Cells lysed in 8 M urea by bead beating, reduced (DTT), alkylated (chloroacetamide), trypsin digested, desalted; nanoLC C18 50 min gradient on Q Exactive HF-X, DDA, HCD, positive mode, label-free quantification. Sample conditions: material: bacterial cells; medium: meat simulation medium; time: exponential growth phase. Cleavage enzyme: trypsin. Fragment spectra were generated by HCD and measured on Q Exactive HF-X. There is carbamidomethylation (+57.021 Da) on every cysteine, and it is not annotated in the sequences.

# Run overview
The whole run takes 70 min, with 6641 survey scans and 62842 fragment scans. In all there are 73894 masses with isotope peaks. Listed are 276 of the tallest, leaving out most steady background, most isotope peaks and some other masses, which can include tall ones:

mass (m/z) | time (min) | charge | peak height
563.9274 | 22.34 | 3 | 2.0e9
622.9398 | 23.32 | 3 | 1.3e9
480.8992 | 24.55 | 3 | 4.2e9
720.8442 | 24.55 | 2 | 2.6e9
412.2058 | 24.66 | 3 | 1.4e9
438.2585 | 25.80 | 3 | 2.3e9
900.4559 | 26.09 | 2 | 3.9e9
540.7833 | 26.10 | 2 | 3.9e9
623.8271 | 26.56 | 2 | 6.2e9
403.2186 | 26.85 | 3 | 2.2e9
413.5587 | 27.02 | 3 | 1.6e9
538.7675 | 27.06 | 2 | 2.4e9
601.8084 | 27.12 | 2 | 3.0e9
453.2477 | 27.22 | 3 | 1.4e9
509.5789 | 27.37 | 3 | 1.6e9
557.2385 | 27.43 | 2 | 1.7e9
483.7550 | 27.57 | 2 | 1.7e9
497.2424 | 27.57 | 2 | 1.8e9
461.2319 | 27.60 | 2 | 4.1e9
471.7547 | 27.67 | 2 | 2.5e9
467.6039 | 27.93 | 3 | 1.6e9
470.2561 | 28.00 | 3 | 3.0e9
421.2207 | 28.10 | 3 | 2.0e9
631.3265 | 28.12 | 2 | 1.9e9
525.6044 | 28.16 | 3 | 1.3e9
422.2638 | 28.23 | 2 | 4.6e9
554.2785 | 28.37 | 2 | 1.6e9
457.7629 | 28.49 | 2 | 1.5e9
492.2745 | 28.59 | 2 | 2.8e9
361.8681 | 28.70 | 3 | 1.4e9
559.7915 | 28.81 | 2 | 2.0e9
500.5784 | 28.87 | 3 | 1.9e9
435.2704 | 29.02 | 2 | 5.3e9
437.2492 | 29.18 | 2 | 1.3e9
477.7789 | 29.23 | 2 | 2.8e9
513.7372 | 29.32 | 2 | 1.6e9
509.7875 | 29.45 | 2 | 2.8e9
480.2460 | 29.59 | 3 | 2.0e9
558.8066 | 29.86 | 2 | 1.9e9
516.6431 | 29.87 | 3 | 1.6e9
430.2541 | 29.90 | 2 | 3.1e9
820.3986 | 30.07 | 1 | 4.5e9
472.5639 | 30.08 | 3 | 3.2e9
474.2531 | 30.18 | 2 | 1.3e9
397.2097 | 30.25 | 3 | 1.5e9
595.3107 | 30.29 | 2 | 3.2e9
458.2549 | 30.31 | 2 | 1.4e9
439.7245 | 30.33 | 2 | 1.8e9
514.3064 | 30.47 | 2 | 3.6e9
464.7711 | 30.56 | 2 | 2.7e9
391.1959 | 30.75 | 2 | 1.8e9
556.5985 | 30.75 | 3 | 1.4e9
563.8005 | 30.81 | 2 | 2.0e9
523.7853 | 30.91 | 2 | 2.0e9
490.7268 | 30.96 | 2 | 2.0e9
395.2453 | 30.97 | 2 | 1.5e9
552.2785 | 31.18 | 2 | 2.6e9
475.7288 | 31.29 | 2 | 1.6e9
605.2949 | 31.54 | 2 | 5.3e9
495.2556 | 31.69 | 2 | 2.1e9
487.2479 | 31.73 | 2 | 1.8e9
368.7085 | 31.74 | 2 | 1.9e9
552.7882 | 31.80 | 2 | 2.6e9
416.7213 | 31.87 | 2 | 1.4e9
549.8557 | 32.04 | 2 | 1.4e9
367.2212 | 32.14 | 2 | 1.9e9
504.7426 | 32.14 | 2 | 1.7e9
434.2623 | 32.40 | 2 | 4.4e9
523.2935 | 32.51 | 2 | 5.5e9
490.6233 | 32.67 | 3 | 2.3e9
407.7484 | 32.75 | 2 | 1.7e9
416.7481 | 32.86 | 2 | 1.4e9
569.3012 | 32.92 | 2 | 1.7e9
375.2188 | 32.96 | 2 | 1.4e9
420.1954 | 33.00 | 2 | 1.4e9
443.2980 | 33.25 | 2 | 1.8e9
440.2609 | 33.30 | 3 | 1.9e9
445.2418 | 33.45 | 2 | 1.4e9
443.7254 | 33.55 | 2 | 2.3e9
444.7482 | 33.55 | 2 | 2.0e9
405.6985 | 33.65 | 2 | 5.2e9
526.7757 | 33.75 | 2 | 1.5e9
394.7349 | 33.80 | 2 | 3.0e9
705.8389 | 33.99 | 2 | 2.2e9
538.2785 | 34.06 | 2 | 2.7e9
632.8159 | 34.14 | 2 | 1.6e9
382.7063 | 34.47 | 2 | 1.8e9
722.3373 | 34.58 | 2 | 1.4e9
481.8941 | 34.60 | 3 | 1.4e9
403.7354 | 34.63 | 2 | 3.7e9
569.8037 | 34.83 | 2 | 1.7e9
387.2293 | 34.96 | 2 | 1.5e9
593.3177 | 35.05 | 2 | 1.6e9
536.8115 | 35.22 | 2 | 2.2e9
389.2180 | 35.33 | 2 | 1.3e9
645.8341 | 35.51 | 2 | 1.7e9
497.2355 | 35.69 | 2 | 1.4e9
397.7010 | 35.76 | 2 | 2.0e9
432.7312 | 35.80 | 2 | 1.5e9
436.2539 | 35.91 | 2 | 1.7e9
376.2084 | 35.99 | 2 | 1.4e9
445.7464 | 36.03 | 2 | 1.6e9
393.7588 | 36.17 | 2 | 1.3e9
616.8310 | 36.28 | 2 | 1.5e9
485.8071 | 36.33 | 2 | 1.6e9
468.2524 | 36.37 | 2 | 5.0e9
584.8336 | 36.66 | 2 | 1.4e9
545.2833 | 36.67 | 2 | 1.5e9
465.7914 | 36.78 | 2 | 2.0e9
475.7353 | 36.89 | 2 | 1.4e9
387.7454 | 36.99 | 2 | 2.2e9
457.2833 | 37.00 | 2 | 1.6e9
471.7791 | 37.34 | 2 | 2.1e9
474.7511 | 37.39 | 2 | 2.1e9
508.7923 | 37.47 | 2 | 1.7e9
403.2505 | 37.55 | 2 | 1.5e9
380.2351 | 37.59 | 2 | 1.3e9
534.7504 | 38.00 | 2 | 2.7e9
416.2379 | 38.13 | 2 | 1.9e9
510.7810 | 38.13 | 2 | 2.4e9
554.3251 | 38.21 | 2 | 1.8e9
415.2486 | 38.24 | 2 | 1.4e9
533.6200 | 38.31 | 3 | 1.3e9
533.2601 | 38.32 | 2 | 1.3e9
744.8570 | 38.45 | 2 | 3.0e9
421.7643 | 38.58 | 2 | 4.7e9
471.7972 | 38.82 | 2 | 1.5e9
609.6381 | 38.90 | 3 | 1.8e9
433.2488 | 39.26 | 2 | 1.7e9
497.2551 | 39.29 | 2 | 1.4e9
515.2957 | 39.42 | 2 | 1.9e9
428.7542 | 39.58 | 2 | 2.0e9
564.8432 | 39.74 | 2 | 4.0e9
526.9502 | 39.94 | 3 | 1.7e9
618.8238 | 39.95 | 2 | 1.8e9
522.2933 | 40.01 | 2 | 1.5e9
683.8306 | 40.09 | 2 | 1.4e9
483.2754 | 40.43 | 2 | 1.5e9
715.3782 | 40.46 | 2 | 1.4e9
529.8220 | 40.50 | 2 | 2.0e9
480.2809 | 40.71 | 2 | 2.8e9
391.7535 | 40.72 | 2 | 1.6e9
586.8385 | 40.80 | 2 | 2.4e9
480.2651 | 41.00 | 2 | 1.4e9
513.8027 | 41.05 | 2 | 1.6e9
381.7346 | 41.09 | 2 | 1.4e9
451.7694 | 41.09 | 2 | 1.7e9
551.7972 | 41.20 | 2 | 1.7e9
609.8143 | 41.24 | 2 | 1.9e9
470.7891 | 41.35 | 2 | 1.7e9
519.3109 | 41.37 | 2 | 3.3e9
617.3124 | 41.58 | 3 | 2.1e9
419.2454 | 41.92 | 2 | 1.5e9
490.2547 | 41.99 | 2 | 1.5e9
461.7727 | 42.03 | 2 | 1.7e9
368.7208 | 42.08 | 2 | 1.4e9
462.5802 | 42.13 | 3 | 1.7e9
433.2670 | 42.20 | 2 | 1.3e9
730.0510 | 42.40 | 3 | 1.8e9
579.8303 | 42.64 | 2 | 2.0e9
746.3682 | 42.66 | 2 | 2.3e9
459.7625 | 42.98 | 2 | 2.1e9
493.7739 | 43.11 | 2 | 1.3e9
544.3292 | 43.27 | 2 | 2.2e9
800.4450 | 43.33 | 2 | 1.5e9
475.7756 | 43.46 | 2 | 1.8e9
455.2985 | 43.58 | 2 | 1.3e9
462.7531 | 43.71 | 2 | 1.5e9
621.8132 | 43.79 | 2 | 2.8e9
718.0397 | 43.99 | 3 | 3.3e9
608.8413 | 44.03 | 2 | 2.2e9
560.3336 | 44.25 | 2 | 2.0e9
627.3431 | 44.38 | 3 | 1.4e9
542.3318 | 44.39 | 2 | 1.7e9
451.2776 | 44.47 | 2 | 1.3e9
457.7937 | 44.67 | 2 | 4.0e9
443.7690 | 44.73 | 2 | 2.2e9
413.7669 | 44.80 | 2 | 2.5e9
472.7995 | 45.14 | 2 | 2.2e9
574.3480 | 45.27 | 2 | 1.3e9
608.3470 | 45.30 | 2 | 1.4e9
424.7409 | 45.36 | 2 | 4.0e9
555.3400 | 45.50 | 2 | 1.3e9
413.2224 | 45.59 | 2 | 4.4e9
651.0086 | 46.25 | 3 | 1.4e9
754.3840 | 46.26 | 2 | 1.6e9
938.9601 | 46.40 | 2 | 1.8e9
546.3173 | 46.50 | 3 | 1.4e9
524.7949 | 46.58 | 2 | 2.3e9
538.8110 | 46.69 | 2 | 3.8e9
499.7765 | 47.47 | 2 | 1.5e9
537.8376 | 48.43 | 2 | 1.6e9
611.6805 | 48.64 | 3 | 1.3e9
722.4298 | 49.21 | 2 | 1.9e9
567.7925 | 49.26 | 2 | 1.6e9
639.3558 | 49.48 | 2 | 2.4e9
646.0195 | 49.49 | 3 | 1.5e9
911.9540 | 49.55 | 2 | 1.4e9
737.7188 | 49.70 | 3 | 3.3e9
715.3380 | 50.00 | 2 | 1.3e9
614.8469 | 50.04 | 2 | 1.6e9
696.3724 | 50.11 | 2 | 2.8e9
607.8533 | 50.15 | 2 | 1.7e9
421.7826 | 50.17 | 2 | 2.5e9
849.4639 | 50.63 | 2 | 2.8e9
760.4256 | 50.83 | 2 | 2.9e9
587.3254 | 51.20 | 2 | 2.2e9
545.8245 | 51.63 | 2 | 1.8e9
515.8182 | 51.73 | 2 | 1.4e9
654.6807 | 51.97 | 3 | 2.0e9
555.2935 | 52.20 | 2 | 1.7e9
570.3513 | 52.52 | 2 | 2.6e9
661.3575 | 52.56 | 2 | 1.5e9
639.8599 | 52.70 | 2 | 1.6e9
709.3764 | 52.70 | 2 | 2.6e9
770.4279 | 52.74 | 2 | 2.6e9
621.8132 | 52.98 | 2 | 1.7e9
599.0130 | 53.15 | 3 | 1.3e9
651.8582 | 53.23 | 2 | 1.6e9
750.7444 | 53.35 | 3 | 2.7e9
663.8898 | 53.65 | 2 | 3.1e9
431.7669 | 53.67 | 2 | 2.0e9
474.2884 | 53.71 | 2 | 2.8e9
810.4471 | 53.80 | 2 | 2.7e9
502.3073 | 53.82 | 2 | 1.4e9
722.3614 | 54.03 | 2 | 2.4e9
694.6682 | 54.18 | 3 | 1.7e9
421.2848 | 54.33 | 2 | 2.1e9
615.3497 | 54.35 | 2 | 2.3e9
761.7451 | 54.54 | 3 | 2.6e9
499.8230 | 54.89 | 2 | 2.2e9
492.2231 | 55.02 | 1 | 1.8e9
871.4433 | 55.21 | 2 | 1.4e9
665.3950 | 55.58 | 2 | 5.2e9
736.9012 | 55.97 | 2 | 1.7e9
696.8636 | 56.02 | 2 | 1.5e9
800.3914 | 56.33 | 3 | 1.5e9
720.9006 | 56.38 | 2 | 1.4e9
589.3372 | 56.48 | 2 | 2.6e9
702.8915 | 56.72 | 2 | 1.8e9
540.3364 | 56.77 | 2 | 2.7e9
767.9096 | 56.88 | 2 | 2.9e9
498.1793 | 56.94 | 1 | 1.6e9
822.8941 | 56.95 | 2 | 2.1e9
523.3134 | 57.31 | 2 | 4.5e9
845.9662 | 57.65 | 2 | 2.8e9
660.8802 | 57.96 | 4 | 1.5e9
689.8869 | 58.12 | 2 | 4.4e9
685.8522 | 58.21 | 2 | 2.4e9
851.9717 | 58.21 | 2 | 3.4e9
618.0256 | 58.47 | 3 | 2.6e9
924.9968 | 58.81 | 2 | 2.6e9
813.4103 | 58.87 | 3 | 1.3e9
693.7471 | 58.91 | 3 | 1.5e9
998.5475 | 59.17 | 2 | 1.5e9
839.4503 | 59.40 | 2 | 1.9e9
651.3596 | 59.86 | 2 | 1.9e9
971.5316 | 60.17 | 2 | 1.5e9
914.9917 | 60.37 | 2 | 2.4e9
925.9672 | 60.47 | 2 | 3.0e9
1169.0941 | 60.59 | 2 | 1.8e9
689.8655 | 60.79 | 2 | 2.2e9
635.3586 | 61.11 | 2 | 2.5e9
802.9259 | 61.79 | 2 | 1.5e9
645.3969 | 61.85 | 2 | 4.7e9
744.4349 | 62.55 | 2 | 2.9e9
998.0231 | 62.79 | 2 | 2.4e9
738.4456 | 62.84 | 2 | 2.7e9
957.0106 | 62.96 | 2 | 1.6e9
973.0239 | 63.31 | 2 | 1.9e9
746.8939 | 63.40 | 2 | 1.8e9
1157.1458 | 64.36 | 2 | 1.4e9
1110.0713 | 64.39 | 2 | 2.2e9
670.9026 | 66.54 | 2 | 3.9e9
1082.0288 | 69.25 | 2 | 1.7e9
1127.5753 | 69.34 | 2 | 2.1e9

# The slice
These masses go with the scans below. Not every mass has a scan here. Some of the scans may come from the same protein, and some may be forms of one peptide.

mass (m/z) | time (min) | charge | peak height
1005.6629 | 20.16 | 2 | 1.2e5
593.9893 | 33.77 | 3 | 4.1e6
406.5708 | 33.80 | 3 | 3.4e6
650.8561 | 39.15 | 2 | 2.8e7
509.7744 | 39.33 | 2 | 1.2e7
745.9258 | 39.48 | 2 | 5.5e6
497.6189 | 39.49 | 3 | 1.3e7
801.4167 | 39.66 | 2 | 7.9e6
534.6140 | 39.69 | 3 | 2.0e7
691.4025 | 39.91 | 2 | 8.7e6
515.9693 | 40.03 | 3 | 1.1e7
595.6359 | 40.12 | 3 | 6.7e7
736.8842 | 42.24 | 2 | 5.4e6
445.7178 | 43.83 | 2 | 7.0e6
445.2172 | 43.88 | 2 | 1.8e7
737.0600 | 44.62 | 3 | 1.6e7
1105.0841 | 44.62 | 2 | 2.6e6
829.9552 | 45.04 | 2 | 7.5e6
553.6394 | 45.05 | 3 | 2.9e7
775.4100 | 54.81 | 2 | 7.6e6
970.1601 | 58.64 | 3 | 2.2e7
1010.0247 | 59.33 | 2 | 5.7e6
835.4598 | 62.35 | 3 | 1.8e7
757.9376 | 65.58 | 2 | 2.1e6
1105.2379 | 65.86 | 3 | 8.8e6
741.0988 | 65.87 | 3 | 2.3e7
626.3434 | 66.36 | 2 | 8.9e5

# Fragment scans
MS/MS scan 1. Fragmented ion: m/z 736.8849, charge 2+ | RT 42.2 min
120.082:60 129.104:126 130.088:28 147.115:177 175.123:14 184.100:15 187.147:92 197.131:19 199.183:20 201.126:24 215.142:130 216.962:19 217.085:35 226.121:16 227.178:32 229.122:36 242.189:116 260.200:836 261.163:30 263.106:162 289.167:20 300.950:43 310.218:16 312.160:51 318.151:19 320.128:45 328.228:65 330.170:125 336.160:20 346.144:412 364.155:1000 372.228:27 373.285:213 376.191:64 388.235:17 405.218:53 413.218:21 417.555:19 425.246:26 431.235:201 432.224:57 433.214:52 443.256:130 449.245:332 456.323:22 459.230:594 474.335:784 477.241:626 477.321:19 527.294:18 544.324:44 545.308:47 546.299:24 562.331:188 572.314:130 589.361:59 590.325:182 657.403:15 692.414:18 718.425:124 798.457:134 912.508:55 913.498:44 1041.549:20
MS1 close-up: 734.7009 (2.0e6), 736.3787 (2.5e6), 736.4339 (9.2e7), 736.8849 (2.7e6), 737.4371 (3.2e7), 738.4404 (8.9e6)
Peak assignments: no assignments
Hits: unknown

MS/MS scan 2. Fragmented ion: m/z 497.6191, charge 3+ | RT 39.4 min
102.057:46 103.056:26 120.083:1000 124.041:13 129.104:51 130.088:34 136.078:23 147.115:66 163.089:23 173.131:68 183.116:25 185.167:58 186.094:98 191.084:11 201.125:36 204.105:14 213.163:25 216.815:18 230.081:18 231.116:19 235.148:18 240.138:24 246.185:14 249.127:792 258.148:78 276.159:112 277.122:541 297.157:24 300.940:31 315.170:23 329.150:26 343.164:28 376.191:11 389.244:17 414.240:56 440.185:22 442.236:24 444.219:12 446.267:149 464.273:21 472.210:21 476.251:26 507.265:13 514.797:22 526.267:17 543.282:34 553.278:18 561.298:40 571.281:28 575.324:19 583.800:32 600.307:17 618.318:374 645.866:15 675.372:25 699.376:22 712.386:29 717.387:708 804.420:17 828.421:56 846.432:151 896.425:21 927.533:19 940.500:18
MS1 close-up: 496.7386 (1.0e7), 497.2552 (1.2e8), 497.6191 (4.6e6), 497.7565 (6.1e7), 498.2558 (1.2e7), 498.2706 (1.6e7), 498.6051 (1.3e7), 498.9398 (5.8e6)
Peak assignments:
m/z 102.057: imm(E)
m/z 136.078: imm(Y)
m/z 173.131: a2
m/z 183.116: b2-H2O
m/z 201.125: b2
m/z 464.273: y8++
m/z 514.797: y9++
m/z 645.866: y11++
m/z 927.533: y8
Hits:
1. TVYVTPDKELVAR: 0.90
Probably co-isolated: FEVGDGIEK (2+, m/z 497.25): y1 147.115, y2 276.159, b2 277.122, b3 376.191, y3 389.244, y4 446.267, y5 561.298, y6 618.318, y7 717.387, y8 846.432

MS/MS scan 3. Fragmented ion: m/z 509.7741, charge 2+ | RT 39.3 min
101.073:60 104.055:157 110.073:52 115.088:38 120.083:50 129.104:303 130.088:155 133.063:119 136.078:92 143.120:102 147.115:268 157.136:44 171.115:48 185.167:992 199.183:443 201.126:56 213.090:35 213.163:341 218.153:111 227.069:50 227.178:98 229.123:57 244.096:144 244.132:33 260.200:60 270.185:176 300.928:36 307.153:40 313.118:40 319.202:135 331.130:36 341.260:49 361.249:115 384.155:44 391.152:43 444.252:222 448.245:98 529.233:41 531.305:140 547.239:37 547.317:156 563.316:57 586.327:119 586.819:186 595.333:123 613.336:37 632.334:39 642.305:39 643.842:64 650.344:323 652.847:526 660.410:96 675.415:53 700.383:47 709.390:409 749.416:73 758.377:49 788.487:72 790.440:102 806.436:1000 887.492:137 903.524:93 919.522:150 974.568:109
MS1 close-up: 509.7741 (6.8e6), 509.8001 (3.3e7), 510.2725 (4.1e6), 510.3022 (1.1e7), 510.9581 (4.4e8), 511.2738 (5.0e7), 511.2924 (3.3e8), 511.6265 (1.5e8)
Peak assignments:
m/z 104.055: imm(M)
m/z 129.104: y1-H2O
m/z 130.088: y1-NH3
m/z 147.115: y1
m/z 260.200: y2
m/z 361.249: y3
m/z 444.252: y8++
m/z 675.415: y6
m/z 790.440: y7
m/z 887.492: y8
Hits:
1. MPDNSLTLK: 0.90

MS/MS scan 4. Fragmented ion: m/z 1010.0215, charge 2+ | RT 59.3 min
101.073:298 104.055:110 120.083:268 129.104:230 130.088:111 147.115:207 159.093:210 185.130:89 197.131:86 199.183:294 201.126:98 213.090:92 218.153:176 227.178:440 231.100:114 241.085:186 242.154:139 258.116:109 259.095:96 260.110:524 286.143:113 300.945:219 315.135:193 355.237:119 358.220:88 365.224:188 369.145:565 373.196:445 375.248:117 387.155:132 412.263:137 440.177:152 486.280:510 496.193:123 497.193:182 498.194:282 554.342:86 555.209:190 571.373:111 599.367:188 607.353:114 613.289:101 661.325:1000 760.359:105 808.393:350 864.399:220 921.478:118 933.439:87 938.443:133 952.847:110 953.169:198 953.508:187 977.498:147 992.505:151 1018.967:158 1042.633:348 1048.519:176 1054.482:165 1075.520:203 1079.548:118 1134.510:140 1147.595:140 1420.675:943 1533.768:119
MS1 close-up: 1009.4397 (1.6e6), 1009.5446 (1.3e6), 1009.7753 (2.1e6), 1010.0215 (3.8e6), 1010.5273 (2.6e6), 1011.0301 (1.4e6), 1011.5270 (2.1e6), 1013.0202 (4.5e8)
Peak assignments:
m/z 101.073: imm(Q)
m/z 104.055: imm(M)
m/z 120.083: imm(F)
m/z 129.104: y1-H2O
m/z 130.088: y1-NH3
m/z 147.115: y1
m/z 199.183: a2
m/z 227.178: b2
m/z 358.220: b3
m/z 373.196: internal-IMQ
m/z 486.280: b4
m/z 571.373: a5
m/z 599.367: b5
m/z 613.289: internal-PDESAL
m/z 661.325: y6
m/z 808.393: y7
m/z 921.478: y8
m/z 1079.548: y10
m/z 1420.675: y13
m/z 1533.768: y14
Hits:
1. LIMQLPDESALFPNDTSK: 0.99

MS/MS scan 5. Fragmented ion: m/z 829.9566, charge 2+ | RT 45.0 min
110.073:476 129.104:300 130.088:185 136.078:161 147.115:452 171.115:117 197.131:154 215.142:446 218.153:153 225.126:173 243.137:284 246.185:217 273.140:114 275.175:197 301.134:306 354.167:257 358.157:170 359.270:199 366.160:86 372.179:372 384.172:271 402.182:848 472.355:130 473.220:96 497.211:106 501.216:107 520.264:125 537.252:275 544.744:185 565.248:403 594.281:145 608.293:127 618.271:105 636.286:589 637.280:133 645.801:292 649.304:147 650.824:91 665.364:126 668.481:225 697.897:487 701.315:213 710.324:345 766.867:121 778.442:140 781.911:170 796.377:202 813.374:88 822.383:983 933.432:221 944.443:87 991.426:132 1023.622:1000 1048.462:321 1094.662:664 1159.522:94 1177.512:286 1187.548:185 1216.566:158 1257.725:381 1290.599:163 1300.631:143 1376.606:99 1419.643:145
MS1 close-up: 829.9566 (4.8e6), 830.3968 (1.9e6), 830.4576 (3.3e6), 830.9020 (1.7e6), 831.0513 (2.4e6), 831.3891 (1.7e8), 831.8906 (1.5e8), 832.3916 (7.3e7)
Peak assignments:
m/z 110.073: imm(H)
m/z 129.104: y1-H2O
m/z 130.088: y1-NH3
m/z 136.078: imm(Y)
m/z 147.115: y1
m/z 197.131: internal-PV
m/z 246.185: y2
m/z 273.140: internal-HY-CO
m/z 301.134: internal-HY
m/z 359.270: y3
m/z 384.172: b3-H2O
m/z 402.182: b3
m/z 472.355: y4
m/z 473.220: internal-THYA
m/z 537.252: a4
m/z 544.744: b9++
m/z 565.248: b4
m/z 594.281: b10++
m/z 608.293: a5
m/z 618.271: b5-H2O
m/z 636.286: b5
m/z 650.824: b11++
m/z 665.364: internal-PEEPVI
m/z 668.481: y6
m/z 697.897: y12++
m/z 991.426: b8
m/z 1023.622: y9
m/z 1094.662: y10
m/z 1187.548: b10
m/z 1257.725: y11
m/z 1300.631: b11
Hits:
1. YTHYAPEEPVILVK: 0.99

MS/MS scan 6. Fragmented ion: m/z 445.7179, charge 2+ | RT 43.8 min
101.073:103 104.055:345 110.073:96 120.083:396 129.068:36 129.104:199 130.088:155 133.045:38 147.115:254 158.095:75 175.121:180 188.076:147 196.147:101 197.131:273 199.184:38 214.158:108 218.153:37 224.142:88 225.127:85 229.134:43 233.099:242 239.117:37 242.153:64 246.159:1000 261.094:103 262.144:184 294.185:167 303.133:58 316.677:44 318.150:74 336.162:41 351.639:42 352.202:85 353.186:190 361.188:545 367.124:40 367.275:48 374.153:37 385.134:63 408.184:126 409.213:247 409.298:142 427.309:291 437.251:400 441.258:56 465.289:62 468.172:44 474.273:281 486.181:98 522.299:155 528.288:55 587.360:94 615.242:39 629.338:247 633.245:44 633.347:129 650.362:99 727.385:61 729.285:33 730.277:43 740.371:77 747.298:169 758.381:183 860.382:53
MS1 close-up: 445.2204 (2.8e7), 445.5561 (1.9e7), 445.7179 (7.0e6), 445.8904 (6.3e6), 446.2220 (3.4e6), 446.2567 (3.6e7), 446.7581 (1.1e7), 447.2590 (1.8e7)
Peak assignments:
m/z 104.055: imm(M)
m/z 120.083: imm(F)
m/z 129.104: y1-H2O
m/z 130.088: y1-NH3
m/z 147.115: y1
m/z 233.099: a2
m/z 261.094: b2
m/z 294.185: y2
m/z 318.150: internal-TSF-H2O
m/z 336.162: internal-TSF
m/z 441.258: y3
m/z 528.288: y4
m/z 629.338: y5
m/z 740.371: y6-H2O
m/z 758.381: y6
Hits:
1. METSFFK picked at isotope +1: 0.99

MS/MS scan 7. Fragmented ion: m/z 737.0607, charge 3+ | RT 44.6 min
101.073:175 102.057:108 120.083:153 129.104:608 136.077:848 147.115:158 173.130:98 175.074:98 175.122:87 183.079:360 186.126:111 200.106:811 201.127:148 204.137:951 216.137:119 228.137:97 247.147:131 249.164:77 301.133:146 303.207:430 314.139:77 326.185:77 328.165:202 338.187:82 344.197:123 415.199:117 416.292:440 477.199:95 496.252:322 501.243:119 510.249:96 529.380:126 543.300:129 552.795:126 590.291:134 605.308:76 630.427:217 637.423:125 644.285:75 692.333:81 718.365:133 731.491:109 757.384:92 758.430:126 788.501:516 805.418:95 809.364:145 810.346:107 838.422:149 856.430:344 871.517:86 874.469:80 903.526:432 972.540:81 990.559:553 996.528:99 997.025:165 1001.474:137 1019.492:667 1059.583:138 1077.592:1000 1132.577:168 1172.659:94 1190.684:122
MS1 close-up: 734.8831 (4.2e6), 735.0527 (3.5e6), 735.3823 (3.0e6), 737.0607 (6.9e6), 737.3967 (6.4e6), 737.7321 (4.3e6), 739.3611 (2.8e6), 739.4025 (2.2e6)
Peak assignments:
m/z 101.073: imm(Q)
m/z 129.104: y1-H2O
m/z 136.077: imm(Y)
m/z 147.115: y1
m/z 173.130: internal-LS-CO
m/z 175.074: internal-SS
m/z 183.079: b2-NH3
m/z 186.126: y2-H2O
m/z 200.106: b2
m/z 201.127: internal-LS
m/z 204.137: y2
m/z 216.137: internal-SK
m/z 303.207: y3
m/z 314.139: internal-PDT
m/z 326.185: internal-QSK-H2O
m/z 328.165: b3
m/z 344.197: internal-QSK
m/z 415.199: b4
m/z 416.292: y4
m/z 501.243: b9-H2O++
m/z 510.249: b9++
m/z 529.380: y5
m/z 543.300: b5
m/z 590.291: internal-PDTYL
m/z 630.427: y6
m/z 788.501: y8
m/z 838.422: b8-H2O
m/z 856.430: b8
m/z 903.526: y9
m/z 972.540: y10-H2O
m/z 990.559: y10
m/z 996.528: y19-H2O++
m/z 997.025: y19-NH3++
m/z 1001.474: b9-H2O
m/z 1019.492: b9
m/z 1059.583: y11-H2O
m/z 1077.592: y11
m/z 1132.577: b10
m/z 1172.659: y12-H2O
m/z 1190.684: y12
Hits:
1. AQQSKPDTYLSSDGTTILVGK: 0.99

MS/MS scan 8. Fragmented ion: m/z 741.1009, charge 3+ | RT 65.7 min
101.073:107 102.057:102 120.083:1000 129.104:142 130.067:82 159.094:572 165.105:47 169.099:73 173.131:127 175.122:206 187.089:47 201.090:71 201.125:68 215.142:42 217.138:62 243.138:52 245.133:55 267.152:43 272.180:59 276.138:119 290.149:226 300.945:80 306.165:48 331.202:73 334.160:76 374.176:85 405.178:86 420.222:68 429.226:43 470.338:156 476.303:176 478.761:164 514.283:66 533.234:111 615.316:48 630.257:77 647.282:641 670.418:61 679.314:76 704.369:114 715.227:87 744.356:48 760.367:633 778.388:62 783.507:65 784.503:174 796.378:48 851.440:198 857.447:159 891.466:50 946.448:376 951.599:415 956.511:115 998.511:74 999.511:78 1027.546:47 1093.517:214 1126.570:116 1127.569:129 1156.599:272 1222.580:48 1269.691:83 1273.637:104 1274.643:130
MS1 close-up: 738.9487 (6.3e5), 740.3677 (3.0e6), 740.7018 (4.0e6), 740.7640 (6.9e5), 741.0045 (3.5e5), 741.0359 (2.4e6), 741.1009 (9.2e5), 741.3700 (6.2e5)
Peak assignments:
m/z 102.057: imm(E)
m/z 129.104: y1-H2O
m/z 420.222: b7-H2O++
m/z 429.226: b7++
m/z 470.338: y4
m/z 476.303: y9++
m/z 478.761: b8++
m/z 514.283: b9++
m/z 670.418: y6
m/z 744.356: b6
m/z 783.507: y7
m/z 784.503: y7 isotope
m/z 857.447: b7
m/z 951.599: y9
m/z 956.511: b8
m/z 1027.546: b9
m/z 1156.599: b10
m/z 1269.691: b11
Hits:
1. REELESLVAEIPAIAEPLIK picked at isotope +1: 0.90

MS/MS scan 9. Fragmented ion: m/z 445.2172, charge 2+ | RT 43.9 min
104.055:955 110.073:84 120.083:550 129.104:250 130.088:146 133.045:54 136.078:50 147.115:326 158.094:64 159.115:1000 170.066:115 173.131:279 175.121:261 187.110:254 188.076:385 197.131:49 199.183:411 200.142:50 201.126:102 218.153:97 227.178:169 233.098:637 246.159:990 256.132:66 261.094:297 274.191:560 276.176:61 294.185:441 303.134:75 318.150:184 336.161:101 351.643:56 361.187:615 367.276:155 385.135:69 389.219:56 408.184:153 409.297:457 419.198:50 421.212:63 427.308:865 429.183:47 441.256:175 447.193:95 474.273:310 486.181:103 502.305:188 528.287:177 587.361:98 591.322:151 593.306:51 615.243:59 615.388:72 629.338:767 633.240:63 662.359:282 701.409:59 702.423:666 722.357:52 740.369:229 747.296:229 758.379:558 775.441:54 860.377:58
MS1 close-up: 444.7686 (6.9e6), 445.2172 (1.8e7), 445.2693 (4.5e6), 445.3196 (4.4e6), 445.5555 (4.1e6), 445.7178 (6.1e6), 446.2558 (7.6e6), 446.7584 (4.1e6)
Peak assignments:
m/z 104.055: imm(M)
m/z 120.083: imm(F)
m/z 129.104: y1-H2O
m/z 130.088: y1-NH3
m/z 147.115: y1
m/z 233.098: a2
m/z 256.132: y4-NH3++
m/z 261.094: b2
m/z 276.176: y2-H2O
m/z 294.185: y2
m/z 318.150: internal-TSF-H2O
m/z 336.161: internal-TSF
m/z 441.256: y3
m/z 528.287: y4
m/z 629.338: y5
m/z 740.369: y6-H2O
m/z 758.379: y6
Hits:
1. METSFFK: 0.99
Probably co-isolated: CSHTFNLLDAR (3+, m/z 445.22): y1 175.121, y2 246.159, y3 361.187, b3 385.135, y4 474.273, b4 486.181, y5 587.361, b6 747.296, b7 860.377

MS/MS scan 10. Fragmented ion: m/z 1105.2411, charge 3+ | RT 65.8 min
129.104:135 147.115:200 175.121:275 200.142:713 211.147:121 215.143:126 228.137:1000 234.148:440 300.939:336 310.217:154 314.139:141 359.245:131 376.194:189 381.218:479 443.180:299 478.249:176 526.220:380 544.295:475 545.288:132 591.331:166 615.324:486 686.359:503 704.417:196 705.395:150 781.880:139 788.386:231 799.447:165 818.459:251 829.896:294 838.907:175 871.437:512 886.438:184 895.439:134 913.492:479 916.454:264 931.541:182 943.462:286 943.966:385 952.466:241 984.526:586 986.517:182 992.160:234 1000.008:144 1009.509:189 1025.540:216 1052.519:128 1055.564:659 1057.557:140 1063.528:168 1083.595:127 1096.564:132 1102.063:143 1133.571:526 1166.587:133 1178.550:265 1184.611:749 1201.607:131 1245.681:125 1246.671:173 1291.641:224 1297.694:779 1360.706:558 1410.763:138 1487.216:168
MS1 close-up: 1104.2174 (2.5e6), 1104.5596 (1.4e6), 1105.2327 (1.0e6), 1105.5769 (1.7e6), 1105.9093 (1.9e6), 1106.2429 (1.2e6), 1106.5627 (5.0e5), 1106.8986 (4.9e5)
Peak assignments:
m/z 129.104: y1-H2O
m/z 147.115: y1
m/z 200.142: a2
m/z 211.147: internal-IP
m/z 215.143: internal-TI
m/z 228.137: b2
m/z 234.148: y2
m/z 314.139: internal-PSE
m/z 381.218: y3
m/z 443.180: internal-PSEE
m/z 478.249: internal-PGSHV
m/z 591.331: internal-PGSHVI
m/z 615.324: y5
m/z 686.359: y6
m/z 799.447: y7
m/z 818.459: b8
m/z 913.492: y8
m/z 931.541: b9
m/z 943.462: b18-H2O++
m/z 943.966: b18-H2O++ isotope
m/z 952.466: b18++
m/z 984.526: y9
m/z 1000.008: b19-H2O++
m/z 1055.564: y10
m/z 1166.587: y11-H2O
m/z 1184.611: y11
m/z 1245.681: b12
m/z 1297.694: y12
m/z 1360.706: b13
Hits:
1. NIPGSHVIIQDADPSEETILEAANIAAYFSK: 0.99

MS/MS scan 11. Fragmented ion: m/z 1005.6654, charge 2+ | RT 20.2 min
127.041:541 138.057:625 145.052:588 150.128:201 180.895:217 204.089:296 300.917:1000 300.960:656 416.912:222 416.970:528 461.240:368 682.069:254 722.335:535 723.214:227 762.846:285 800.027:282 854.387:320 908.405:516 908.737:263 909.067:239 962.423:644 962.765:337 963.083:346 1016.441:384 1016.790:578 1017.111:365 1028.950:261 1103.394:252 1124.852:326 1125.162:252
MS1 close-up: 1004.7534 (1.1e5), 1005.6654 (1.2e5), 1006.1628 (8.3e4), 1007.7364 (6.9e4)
Peak assignments: no assignments
Hits: unassigned

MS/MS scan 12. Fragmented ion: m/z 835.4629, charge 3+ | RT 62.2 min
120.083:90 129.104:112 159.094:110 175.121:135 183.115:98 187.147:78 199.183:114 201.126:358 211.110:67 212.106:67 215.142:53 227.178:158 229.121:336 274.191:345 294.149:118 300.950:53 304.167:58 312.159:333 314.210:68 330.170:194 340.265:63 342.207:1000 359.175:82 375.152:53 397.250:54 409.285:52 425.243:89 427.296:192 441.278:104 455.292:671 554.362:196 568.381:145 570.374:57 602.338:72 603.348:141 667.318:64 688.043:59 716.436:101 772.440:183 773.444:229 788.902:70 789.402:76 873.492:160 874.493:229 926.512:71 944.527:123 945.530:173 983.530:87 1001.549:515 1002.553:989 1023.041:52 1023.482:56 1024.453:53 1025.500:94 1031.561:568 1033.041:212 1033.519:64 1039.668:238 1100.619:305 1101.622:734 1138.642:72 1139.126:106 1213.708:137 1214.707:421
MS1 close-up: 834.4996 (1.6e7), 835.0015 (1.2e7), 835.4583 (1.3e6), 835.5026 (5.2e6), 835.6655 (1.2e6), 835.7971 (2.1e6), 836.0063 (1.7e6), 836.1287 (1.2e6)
Peak assignments:
m/z 120.083: imm(F)
m/z 175.121: y1
m/z 201.126: a2
m/z 211.110: b2-H2O
m/z 229.121: b2
m/z 274.191: y2
m/z 312.159: b3-H2O
m/z 314.210: internal-VTL
m/z 330.170: b3
m/z 340.265: internal-LLI
m/z 359.175: internal-PNF
m/z 425.243: b4-H2O
m/z 603.348: y5
m/z 716.436: y6
m/z 1023.041: y17-NH3++
m/z 1031.561: y17++
m/z 1039.668: y9
Hits:
1. EVTLPNFYDEEKPLLITLDVR: 0.90
Probably co-isolated: IDLIIVGATGLNAIER (2+, m/z 834.50): y2 304.167, b3 342.207, b4 455.292, b5 568.381, y5 602.338, y7 772.440, y8 873.492, y9 944.527, y10 1001.549, y11 1100.619, y12 1213.708

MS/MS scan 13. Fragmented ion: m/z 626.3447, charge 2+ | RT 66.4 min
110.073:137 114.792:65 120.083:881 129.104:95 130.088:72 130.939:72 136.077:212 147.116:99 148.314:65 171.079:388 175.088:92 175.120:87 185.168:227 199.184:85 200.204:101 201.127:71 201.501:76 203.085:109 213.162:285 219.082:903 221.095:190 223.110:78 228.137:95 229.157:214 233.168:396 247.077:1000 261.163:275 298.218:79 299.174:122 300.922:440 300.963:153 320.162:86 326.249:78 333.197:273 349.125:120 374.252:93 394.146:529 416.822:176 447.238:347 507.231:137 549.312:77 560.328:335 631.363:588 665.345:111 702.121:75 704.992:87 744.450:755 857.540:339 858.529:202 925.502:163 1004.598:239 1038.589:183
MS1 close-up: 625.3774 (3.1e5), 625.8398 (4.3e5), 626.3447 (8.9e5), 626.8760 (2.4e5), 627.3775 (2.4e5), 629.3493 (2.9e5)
Peak assignments:
m/z 120.083: imm(F)
m/z 129.104: y1-H2O
m/z 130.088: y1-NH3
m/z 147.116: y1
m/z 219.082: a2
m/z 228.137: internal-LN
m/z 233.168: internal-FL-CO
m/z 247.077: b2
m/z 261.163: internal-FL
m/z 298.218: internal-LLA
m/z 299.174: internal-ALN
m/z 333.197: y2
m/z 394.146: b3
m/z 447.238: y3
m/z 507.231: b4
m/z 560.328: y4
m/z 631.363: y5
m/z 744.450: y6
m/z 857.540: y7
m/z 1004.598: y8
Hits:
1. DMFLLALNWK picked at isotope +1: 0.99

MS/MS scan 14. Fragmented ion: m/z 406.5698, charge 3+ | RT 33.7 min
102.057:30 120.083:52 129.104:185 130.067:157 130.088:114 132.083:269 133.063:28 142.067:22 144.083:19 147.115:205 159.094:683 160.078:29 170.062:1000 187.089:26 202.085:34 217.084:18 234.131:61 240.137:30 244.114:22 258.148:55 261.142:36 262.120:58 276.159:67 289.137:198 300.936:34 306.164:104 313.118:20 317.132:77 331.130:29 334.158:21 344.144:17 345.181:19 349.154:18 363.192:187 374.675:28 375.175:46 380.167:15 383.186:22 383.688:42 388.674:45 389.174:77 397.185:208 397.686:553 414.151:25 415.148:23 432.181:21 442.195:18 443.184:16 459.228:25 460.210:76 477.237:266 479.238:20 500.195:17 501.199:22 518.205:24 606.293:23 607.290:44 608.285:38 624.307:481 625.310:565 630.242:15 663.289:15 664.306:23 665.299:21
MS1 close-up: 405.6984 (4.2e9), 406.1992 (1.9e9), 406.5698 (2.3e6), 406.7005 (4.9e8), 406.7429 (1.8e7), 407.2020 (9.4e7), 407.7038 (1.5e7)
Peak assignments: no assignments
Hits: none found

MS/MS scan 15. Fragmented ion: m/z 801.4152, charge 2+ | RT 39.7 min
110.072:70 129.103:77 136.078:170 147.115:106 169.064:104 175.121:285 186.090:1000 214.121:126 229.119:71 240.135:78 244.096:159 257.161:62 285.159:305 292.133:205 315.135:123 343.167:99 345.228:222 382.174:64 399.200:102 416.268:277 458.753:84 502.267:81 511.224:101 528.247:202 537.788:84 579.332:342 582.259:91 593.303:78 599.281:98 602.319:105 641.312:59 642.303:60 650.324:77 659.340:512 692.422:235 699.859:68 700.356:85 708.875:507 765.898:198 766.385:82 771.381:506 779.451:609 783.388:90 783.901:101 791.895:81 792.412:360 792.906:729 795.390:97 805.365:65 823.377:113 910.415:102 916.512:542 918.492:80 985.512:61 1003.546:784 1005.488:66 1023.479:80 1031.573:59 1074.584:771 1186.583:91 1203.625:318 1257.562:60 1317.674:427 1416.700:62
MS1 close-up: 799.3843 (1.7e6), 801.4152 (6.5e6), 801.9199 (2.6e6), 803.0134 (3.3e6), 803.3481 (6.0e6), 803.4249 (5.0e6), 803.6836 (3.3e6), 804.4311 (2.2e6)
Peak assignments:
m/z 110.072: imm(H)
m/z 136.078: imm(Y)
m/z 169.064: b2-NH3
m/z 175.121: y1
m/z 186.090: b2
m/z 214.121: internal-NV
m/z 244.096: internal-NE
m/z 257.161: a3
m/z 285.159: b3
m/z 292.133: internal-YAG
m/z 315.135: internal-NEA
m/z 343.167: internal-VNE
m/z 345.228: y3
m/z 382.174: b4-NH3
m/z 399.200: b4
m/z 416.268: y4
m/z 458.753: y8++
m/z 511.224: b5-NH3
m/z 528.247: b5
m/z 537.788: y10++
m/z 579.332: y5
m/z 582.259: b6-NH3
m/z 593.303: y11-H2O++
m/z 599.281: b6
m/z 602.319: y11++
m/z 650.324: y12-H2O++
m/z 659.340: y12++
m/z 692.422: y6
m/z 699.859: y13-H2O++
m/z 700.356: y13-NH3++
m/z 708.875: y13++
m/z 765.898: y14++
m/z 779.451: y7
m/z 792.412: precursor-H2O++
m/z 792.906: precursor-NH3++
m/z 795.390: a8
m/z 805.365: b8-H2O
m/z 823.377: b8
m/z 910.415: b9
m/z 916.512: y8
m/z 1003.546: y9
m/z 1005.488: b10-H2O
m/z 1074.584: y10
m/z 1186.583: y11-NH3
m/z 1203.625: y11
m/z 1317.674: y12
Hits:
1. ANVNEASHSLYAGLR: 0.99

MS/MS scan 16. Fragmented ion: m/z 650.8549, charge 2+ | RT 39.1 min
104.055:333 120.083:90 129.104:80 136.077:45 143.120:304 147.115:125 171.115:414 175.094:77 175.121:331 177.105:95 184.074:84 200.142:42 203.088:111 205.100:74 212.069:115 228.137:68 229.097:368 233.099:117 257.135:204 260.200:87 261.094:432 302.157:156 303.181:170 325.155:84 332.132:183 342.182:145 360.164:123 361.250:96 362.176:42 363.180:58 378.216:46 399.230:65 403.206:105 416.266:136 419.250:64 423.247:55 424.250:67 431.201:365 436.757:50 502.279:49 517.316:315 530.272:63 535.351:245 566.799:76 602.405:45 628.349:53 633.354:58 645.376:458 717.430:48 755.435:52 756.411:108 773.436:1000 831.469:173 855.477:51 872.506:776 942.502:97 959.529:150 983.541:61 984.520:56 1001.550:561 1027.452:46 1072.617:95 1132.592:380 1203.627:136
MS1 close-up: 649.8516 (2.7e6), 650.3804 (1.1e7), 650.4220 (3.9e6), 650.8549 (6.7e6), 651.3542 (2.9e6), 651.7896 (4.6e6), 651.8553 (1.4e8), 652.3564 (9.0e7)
Peak assignments:
m/z 129.104: y1-H2O
m/z 147.115: y1
m/z 212.069: b2-NH3
m/z 229.097: b2
m/z 260.200: y2
m/z 325.155: b3-NH3
m/z 342.182: b3
m/z 361.250: y3
m/z 717.430: y6
m/z 831.469: y7
m/z 942.502: y8-NH3
m/z 959.529: y8
m/z 1072.617: y9
Hits:
1. NNLQNDQLTLK: 0.90
Probably co-isolated: VAMEVQQTLQR (2+, m/z 651.85): b2 171.115, y1 175.121, b3 302.157, y2 303.181, y3 416.266, b4 431.201, y4 517.316, b5 530.272, y5 645.376, y6 773.436, y7 872.506, y8 1001.550, y9 1132.592, y10 1203.627

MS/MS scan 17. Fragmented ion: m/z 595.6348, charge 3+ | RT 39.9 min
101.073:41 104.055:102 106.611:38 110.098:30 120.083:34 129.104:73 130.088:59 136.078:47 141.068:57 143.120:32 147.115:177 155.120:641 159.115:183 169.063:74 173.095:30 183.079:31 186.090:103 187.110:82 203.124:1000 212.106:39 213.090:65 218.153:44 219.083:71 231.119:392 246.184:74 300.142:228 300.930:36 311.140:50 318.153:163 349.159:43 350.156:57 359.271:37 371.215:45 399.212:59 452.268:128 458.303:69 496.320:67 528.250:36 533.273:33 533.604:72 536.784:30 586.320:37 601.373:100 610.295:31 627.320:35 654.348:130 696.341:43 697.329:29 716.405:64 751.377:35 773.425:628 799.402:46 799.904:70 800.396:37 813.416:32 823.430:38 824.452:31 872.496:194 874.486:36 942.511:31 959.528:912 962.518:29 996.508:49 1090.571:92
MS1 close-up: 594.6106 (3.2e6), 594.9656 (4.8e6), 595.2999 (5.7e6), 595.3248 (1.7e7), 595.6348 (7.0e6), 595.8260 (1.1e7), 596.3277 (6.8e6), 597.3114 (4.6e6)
Peak assignments: no assignments
Hits: unidentified

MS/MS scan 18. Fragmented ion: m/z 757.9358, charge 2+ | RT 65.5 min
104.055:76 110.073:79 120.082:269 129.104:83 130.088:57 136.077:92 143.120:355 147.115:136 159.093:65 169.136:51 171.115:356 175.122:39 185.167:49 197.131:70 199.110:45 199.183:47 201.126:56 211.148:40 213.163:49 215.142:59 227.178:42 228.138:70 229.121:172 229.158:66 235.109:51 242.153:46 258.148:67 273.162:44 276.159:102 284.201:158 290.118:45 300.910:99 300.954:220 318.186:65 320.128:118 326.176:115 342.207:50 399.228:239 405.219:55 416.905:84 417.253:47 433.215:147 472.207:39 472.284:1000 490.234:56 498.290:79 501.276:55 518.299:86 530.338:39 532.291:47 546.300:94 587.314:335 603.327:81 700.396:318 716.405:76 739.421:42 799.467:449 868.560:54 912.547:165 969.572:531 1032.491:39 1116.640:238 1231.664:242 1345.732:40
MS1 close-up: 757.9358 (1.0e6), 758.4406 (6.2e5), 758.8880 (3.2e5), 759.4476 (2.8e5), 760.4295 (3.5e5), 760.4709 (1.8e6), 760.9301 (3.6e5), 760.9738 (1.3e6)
Peak assignments:
m/z 120.082: imm(F)
m/z 129.104: y1-H2O
m/z 130.088: y1-NH3
m/z 143.120: a2
m/z 147.115: y1
m/z 169.136: internal-PV-CO
m/z 171.115: b2
m/z 185.167: internal-LV-CO
m/z 197.131: internal-PV
m/z 199.183: internal-LL-CO
m/z 201.126: internal-LD-CO
m/z 213.163: internal-LV
m/z 227.178: internal-LL
m/z 229.121: internal-LD
m/z 258.148: y2-H2O
m/z 276.159: y2
m/z 284.201: b3
m/z 318.186: internal-FGL
m/z 320.128: internal-DFG
m/z 326.176: internal-IDP
m/z 342.207: internal-LLD
m/z 399.228: b4
m/z 417.253: internal-FGLV
m/z 433.215: internal-LDFG
m/z 472.284: y4
m/z 546.300: b5
m/z 587.314: y5
m/z 603.327: b6
m/z 700.396: y6
m/z 716.405: b7
m/z 799.467: y7
m/z 912.547: y8
m/z 969.572: y9
m/z 1116.640: y10
m/z 1231.664: y11
Hits:
1. GLLDFGLVIDPVEK: 0.99

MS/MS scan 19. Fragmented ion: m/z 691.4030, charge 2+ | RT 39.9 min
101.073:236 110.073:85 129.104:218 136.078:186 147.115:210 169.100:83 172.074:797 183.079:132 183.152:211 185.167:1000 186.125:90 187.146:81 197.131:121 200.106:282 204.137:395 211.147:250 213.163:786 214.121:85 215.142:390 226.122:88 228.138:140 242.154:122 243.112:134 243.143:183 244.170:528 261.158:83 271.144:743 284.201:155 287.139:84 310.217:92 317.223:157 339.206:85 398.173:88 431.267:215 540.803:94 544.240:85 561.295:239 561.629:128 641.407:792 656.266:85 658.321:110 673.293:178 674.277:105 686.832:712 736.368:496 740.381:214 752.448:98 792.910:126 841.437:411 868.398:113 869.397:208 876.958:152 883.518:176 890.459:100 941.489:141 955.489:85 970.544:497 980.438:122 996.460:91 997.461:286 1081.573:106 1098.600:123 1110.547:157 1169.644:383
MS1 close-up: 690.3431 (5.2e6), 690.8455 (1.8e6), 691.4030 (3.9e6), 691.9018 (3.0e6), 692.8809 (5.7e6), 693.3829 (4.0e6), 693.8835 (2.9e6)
Peak assignments:
m/z 101.073: imm(Q)
m/z 129.104: y1-H2O
m/z 147.115: y1
m/z 185.167: a2
m/z 186.125: y2-H2O
m/z 204.137: y2
m/z 213.163: b2
m/z 284.201: b3
m/z 287.139: internal-AQS
m/z 317.223: y3
m/z 339.206: internal-QPL
m/z 431.267: y4
m/z 540.803: y10-H2O++
m/z 641.407: y6
m/z 752.448: y7-NH3
m/z 883.518: y8
m/z 970.544: y9
m/z 1081.573: y10-NH3
m/z 1098.600: y10
m/z 1169.644: y11
Hits:
1. LVAQSNQPLNLGK: 0.99

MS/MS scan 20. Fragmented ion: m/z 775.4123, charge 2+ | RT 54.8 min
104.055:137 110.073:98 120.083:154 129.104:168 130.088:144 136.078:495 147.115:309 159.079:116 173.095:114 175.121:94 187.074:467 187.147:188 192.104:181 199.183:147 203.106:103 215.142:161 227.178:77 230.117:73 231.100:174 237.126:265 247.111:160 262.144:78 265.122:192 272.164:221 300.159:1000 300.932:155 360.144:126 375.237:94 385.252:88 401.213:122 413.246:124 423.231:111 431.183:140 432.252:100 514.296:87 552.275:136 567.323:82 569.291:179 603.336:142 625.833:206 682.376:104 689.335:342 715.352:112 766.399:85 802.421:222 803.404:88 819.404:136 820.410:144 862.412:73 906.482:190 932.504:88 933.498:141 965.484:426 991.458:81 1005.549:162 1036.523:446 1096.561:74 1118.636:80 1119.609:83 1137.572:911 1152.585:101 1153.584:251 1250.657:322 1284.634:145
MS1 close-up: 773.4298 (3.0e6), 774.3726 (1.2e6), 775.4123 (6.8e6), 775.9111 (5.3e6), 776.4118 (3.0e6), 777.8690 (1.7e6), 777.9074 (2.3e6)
Peak assignments:
m/z 110.073: imm(H)
m/z 120.083: imm(F)
m/z 129.104: y1-H2O
m/z 130.088: y1-NH3
m/z 136.078: imm(Y)
m/z 147.115: y1
m/z 159.079: a2
m/z 173.095: internal-TA
m/z 187.074: b2
m/z 187.147: internal-LT-CO
m/z 199.183: internal-IL-CO
m/z 215.142: internal-LT
m/z 227.178: internal-IL
m/z 272.164: a3
m/z 300.159: b3
m/z 385.252: a4
m/z 413.246: b4
m/z 423.231: y3
m/z 514.296: b5
m/z 552.275: y4
m/z 567.323: b6-H2O
m/z 569.291: y9++
m/z 625.833: y10++
m/z 682.376: y11++
m/z 689.335: y5
m/z 766.399: precursor-H2O++
m/z 802.421: y6
m/z 965.484: y7
m/z 1036.523: y8
m/z 1137.572: y9
m/z 1250.657: y10
Hits:
1. GEILTAYLHEFEK: 0.99

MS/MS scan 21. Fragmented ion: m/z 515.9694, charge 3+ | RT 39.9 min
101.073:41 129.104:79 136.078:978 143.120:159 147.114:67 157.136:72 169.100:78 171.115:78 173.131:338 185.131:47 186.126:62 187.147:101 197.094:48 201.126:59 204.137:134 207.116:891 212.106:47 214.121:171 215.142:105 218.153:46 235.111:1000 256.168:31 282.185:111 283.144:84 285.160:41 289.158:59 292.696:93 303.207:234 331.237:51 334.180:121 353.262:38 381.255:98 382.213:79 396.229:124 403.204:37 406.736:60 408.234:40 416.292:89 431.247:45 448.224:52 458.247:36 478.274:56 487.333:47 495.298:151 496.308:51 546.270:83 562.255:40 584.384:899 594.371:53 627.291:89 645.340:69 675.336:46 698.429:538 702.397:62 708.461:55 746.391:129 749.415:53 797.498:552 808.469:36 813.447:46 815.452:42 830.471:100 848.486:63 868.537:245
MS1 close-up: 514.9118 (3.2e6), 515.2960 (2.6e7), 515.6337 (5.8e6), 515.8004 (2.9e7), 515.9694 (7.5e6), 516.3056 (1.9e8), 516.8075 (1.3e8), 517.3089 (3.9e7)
Peak assignments:
m/z 496.308: y4
m/z 627.291: b6
m/z 708.461: y6
Hits:
1. GRPSDNPLIVHIAR picked at isotope +1: 0.25
2. something unlisted: 0.75

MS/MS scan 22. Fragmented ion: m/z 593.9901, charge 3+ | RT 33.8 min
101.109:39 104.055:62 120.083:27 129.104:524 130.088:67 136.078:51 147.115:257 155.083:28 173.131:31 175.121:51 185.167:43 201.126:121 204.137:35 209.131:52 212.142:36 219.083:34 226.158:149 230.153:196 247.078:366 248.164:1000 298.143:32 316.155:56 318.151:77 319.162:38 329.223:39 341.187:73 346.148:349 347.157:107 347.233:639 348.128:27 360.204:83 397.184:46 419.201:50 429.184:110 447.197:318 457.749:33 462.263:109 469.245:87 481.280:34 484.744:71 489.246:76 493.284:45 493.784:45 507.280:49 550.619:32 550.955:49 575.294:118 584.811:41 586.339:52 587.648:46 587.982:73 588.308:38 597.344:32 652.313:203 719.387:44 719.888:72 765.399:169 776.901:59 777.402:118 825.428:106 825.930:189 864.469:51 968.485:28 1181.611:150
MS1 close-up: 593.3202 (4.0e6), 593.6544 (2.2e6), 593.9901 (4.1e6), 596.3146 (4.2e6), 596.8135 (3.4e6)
Peak assignments:
m/z 101.109: a1
m/z 136.078: imm(Y)
m/z 175.121: y1
m/z 209.131: b2-NH3
m/z 226.158: b2
m/z 318.151: y5-NH3++
m/z 341.187: b3
m/z 360.204: y3
m/z 457.749: b9++
m/z 469.245: b5
m/z 489.246: y4
m/z 507.280: b10++
m/z 550.619: y15+++
m/z 550.955: y15+++ isotope
m/z 587.648: precursor-NH3+++
m/z 587.982: precursor-NH3+++ isotope
m/z 597.344: b6
m/z 652.313: y5
m/z 719.387: y13++
m/z 719.888: y13++ isotope
m/z 765.399: y6
m/z 776.901: y14++
m/z 777.402: y14++ isotope
m/z 825.428: y15++
m/z 825.930: y15++ isotope
m/z 864.469: y7
m/z 1181.611: y10
Hits:
1. KPN[Deamidated]GAKPGYVIYEGQR picked at isotope +2: 0.90

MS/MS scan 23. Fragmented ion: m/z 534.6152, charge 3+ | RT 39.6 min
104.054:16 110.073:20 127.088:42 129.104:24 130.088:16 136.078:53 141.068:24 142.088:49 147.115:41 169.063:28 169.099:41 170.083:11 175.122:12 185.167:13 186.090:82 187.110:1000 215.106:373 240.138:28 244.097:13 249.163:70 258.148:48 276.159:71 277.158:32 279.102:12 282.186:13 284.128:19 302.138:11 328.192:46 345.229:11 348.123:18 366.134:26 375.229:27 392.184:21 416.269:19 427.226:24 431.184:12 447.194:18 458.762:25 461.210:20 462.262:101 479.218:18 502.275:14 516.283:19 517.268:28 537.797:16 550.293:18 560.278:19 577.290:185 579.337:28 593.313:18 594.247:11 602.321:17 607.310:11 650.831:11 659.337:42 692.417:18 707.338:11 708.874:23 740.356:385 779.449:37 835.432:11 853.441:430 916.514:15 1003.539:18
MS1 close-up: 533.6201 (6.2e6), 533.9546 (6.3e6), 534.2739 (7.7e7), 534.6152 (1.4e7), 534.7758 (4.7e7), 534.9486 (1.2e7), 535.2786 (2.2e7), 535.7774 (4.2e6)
Same neutral mass as scan 15, in a different charge state and at about the same time. The peaks in common include that scan's y7, y8, y8++, y9, y10++, y11++, y12++ and y13++.
Peak assignments:
m/z 110.073: imm(H)
m/z 136.078: imm(Y)
m/z 169.063: b2-NH3
m/z 175.122: y1
m/z 186.090: b2
m/z 345.229: y3
m/z 416.269: y4
m/z 447.194: b9-NH3++
m/z 458.762: y8++
m/z 502.275: y9++
m/z 537.797: y10++
m/z 579.337: y5
m/z 593.313: y11-H2O++
m/z 602.321: y11++
m/z 650.831: y12-NH3++
m/z 659.337: y12++
m/z 692.417: y6
m/z 708.874: y13++
m/z 779.449: y7
m/z 916.514: y8
m/z 1003.539: y9
Hits:
1. ANVNEASHSLYAGLR: 0.90
Probably co-isolated: DVLYDSVEK (2+, m/z 534.27): y1 147.115, b2 215.106, y2 276.159, b3 328.192, y3 375.229, y4 462.262, y5 577.290, y6 740.356, y7 853.441

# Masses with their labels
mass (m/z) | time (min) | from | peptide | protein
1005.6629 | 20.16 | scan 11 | unknown | -
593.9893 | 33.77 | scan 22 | KPN[Deamidated]GAKPGYVIYEGQR picked at isotope +2 | rqcH
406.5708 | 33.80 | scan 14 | unknown | -
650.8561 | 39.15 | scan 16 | NNLQNDQLTLK | rqcH
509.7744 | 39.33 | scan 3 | MPDNSLTLK | Threonylcarbamoyl-AMP synthase (A0AAW9JRR7)
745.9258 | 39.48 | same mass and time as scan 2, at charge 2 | TVYVTPDKELVAR | rqcH
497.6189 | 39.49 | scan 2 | TVYVTPDKELVAR | rqcH
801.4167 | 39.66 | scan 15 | ANVNEASHSLYAGLR | Threonylcarbamoyl-AMP synthase (A0AAW9JRR7)
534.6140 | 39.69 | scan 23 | ANVNEASHSLYAGLR | Threonylcarbamoyl-AMP synthase (A0AAW9JRR7)
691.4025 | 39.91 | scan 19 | LVAQSNQPLNLGK | Aminoglycoside 6-adenylyltransferase (A0AAW9K2C7)
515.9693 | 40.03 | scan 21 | GRPSDNPLIVHIAR picked at isotope +1 (only a guess) | Threonylcarbamoyl-AMP synthase (A0AAW9JRR7), if the peptide is right
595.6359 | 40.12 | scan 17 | unknown | -
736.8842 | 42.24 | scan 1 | unknown | -
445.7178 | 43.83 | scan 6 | METSFFK picked at isotope +1 | Threonylcarbamoyl-AMP synthase (A0AAW9JRR7)
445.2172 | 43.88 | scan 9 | METSFFK | Threonylcarbamoyl-AMP synthase (A0AAW9JRR7)
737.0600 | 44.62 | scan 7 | AQQSKPDTYLSSDGTTILVGK | rqcH
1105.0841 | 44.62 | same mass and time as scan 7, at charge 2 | AQQSKPDTYLSSDGTTILVGK | rqcH
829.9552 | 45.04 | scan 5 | YTHYAPEEPVILVK | Threonylcarbamoyl-AMP synthase (A0AAW9JRR7)
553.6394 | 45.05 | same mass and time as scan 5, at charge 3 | YTHYAPEEPVILVK | Threonylcarbamoyl-AMP synthase (A0AAW9JRR7)
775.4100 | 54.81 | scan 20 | GEILTAYLHEFEK | rqcH
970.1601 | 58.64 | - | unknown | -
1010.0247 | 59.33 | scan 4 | LIMQLPDESALFPNDTSK | Aminoglycoside 6-adenylyltransferase (A0AAW9K2C7)
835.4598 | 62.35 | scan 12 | EVTLPNFYDEEKPLLITLDVR | rqcH
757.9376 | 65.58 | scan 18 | GLLDFGLVIDPVEK | LysR family transcriptional regulator (A0AAW9JNH7)
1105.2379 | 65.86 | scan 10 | NIPGSHVIIQDADPSEETILEAANIAAYFSK | rqcH
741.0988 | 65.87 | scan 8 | REELESLVAEIPAIAEPLIK picked at isotope +1 | Threonylcarbamoyl-AMP synthase (A0AAW9JRR7)
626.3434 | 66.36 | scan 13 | DMFLLALNWK picked at isotope +1 | Aminoglycoside 6-adenylyltransferase (A0AAW9K2C7)

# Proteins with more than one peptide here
- Scans 2, 7, 10, 12, 16, 20 and 22: 7 peptides of Rqc2 homolog RqcH (rqcH, A0AAW9JNA7). These scans cover residues 329-341, 345-365, 443-474, 487-517 and 536-564 of its 569 residues.
- Scans 3, 5, 6, 8, 9, 15 and 23: 5 peptides of Threonylcarbamoyl-AMP synthase (RAK27_01250, A0AAW9JRR7). These scans cover residues 1-7, 66-85, 118-126, 229-242 and 289-303 of its 340 residues. Scan 21 may belong here too.
- Scans 4, 13 and 19: 3 peptides of Aminoglycoside 6-adenylyltransferase (RAK27_04375, A0AAW9K2C7). These scans cover residues 69-86 and 188-210 of its 283 residues.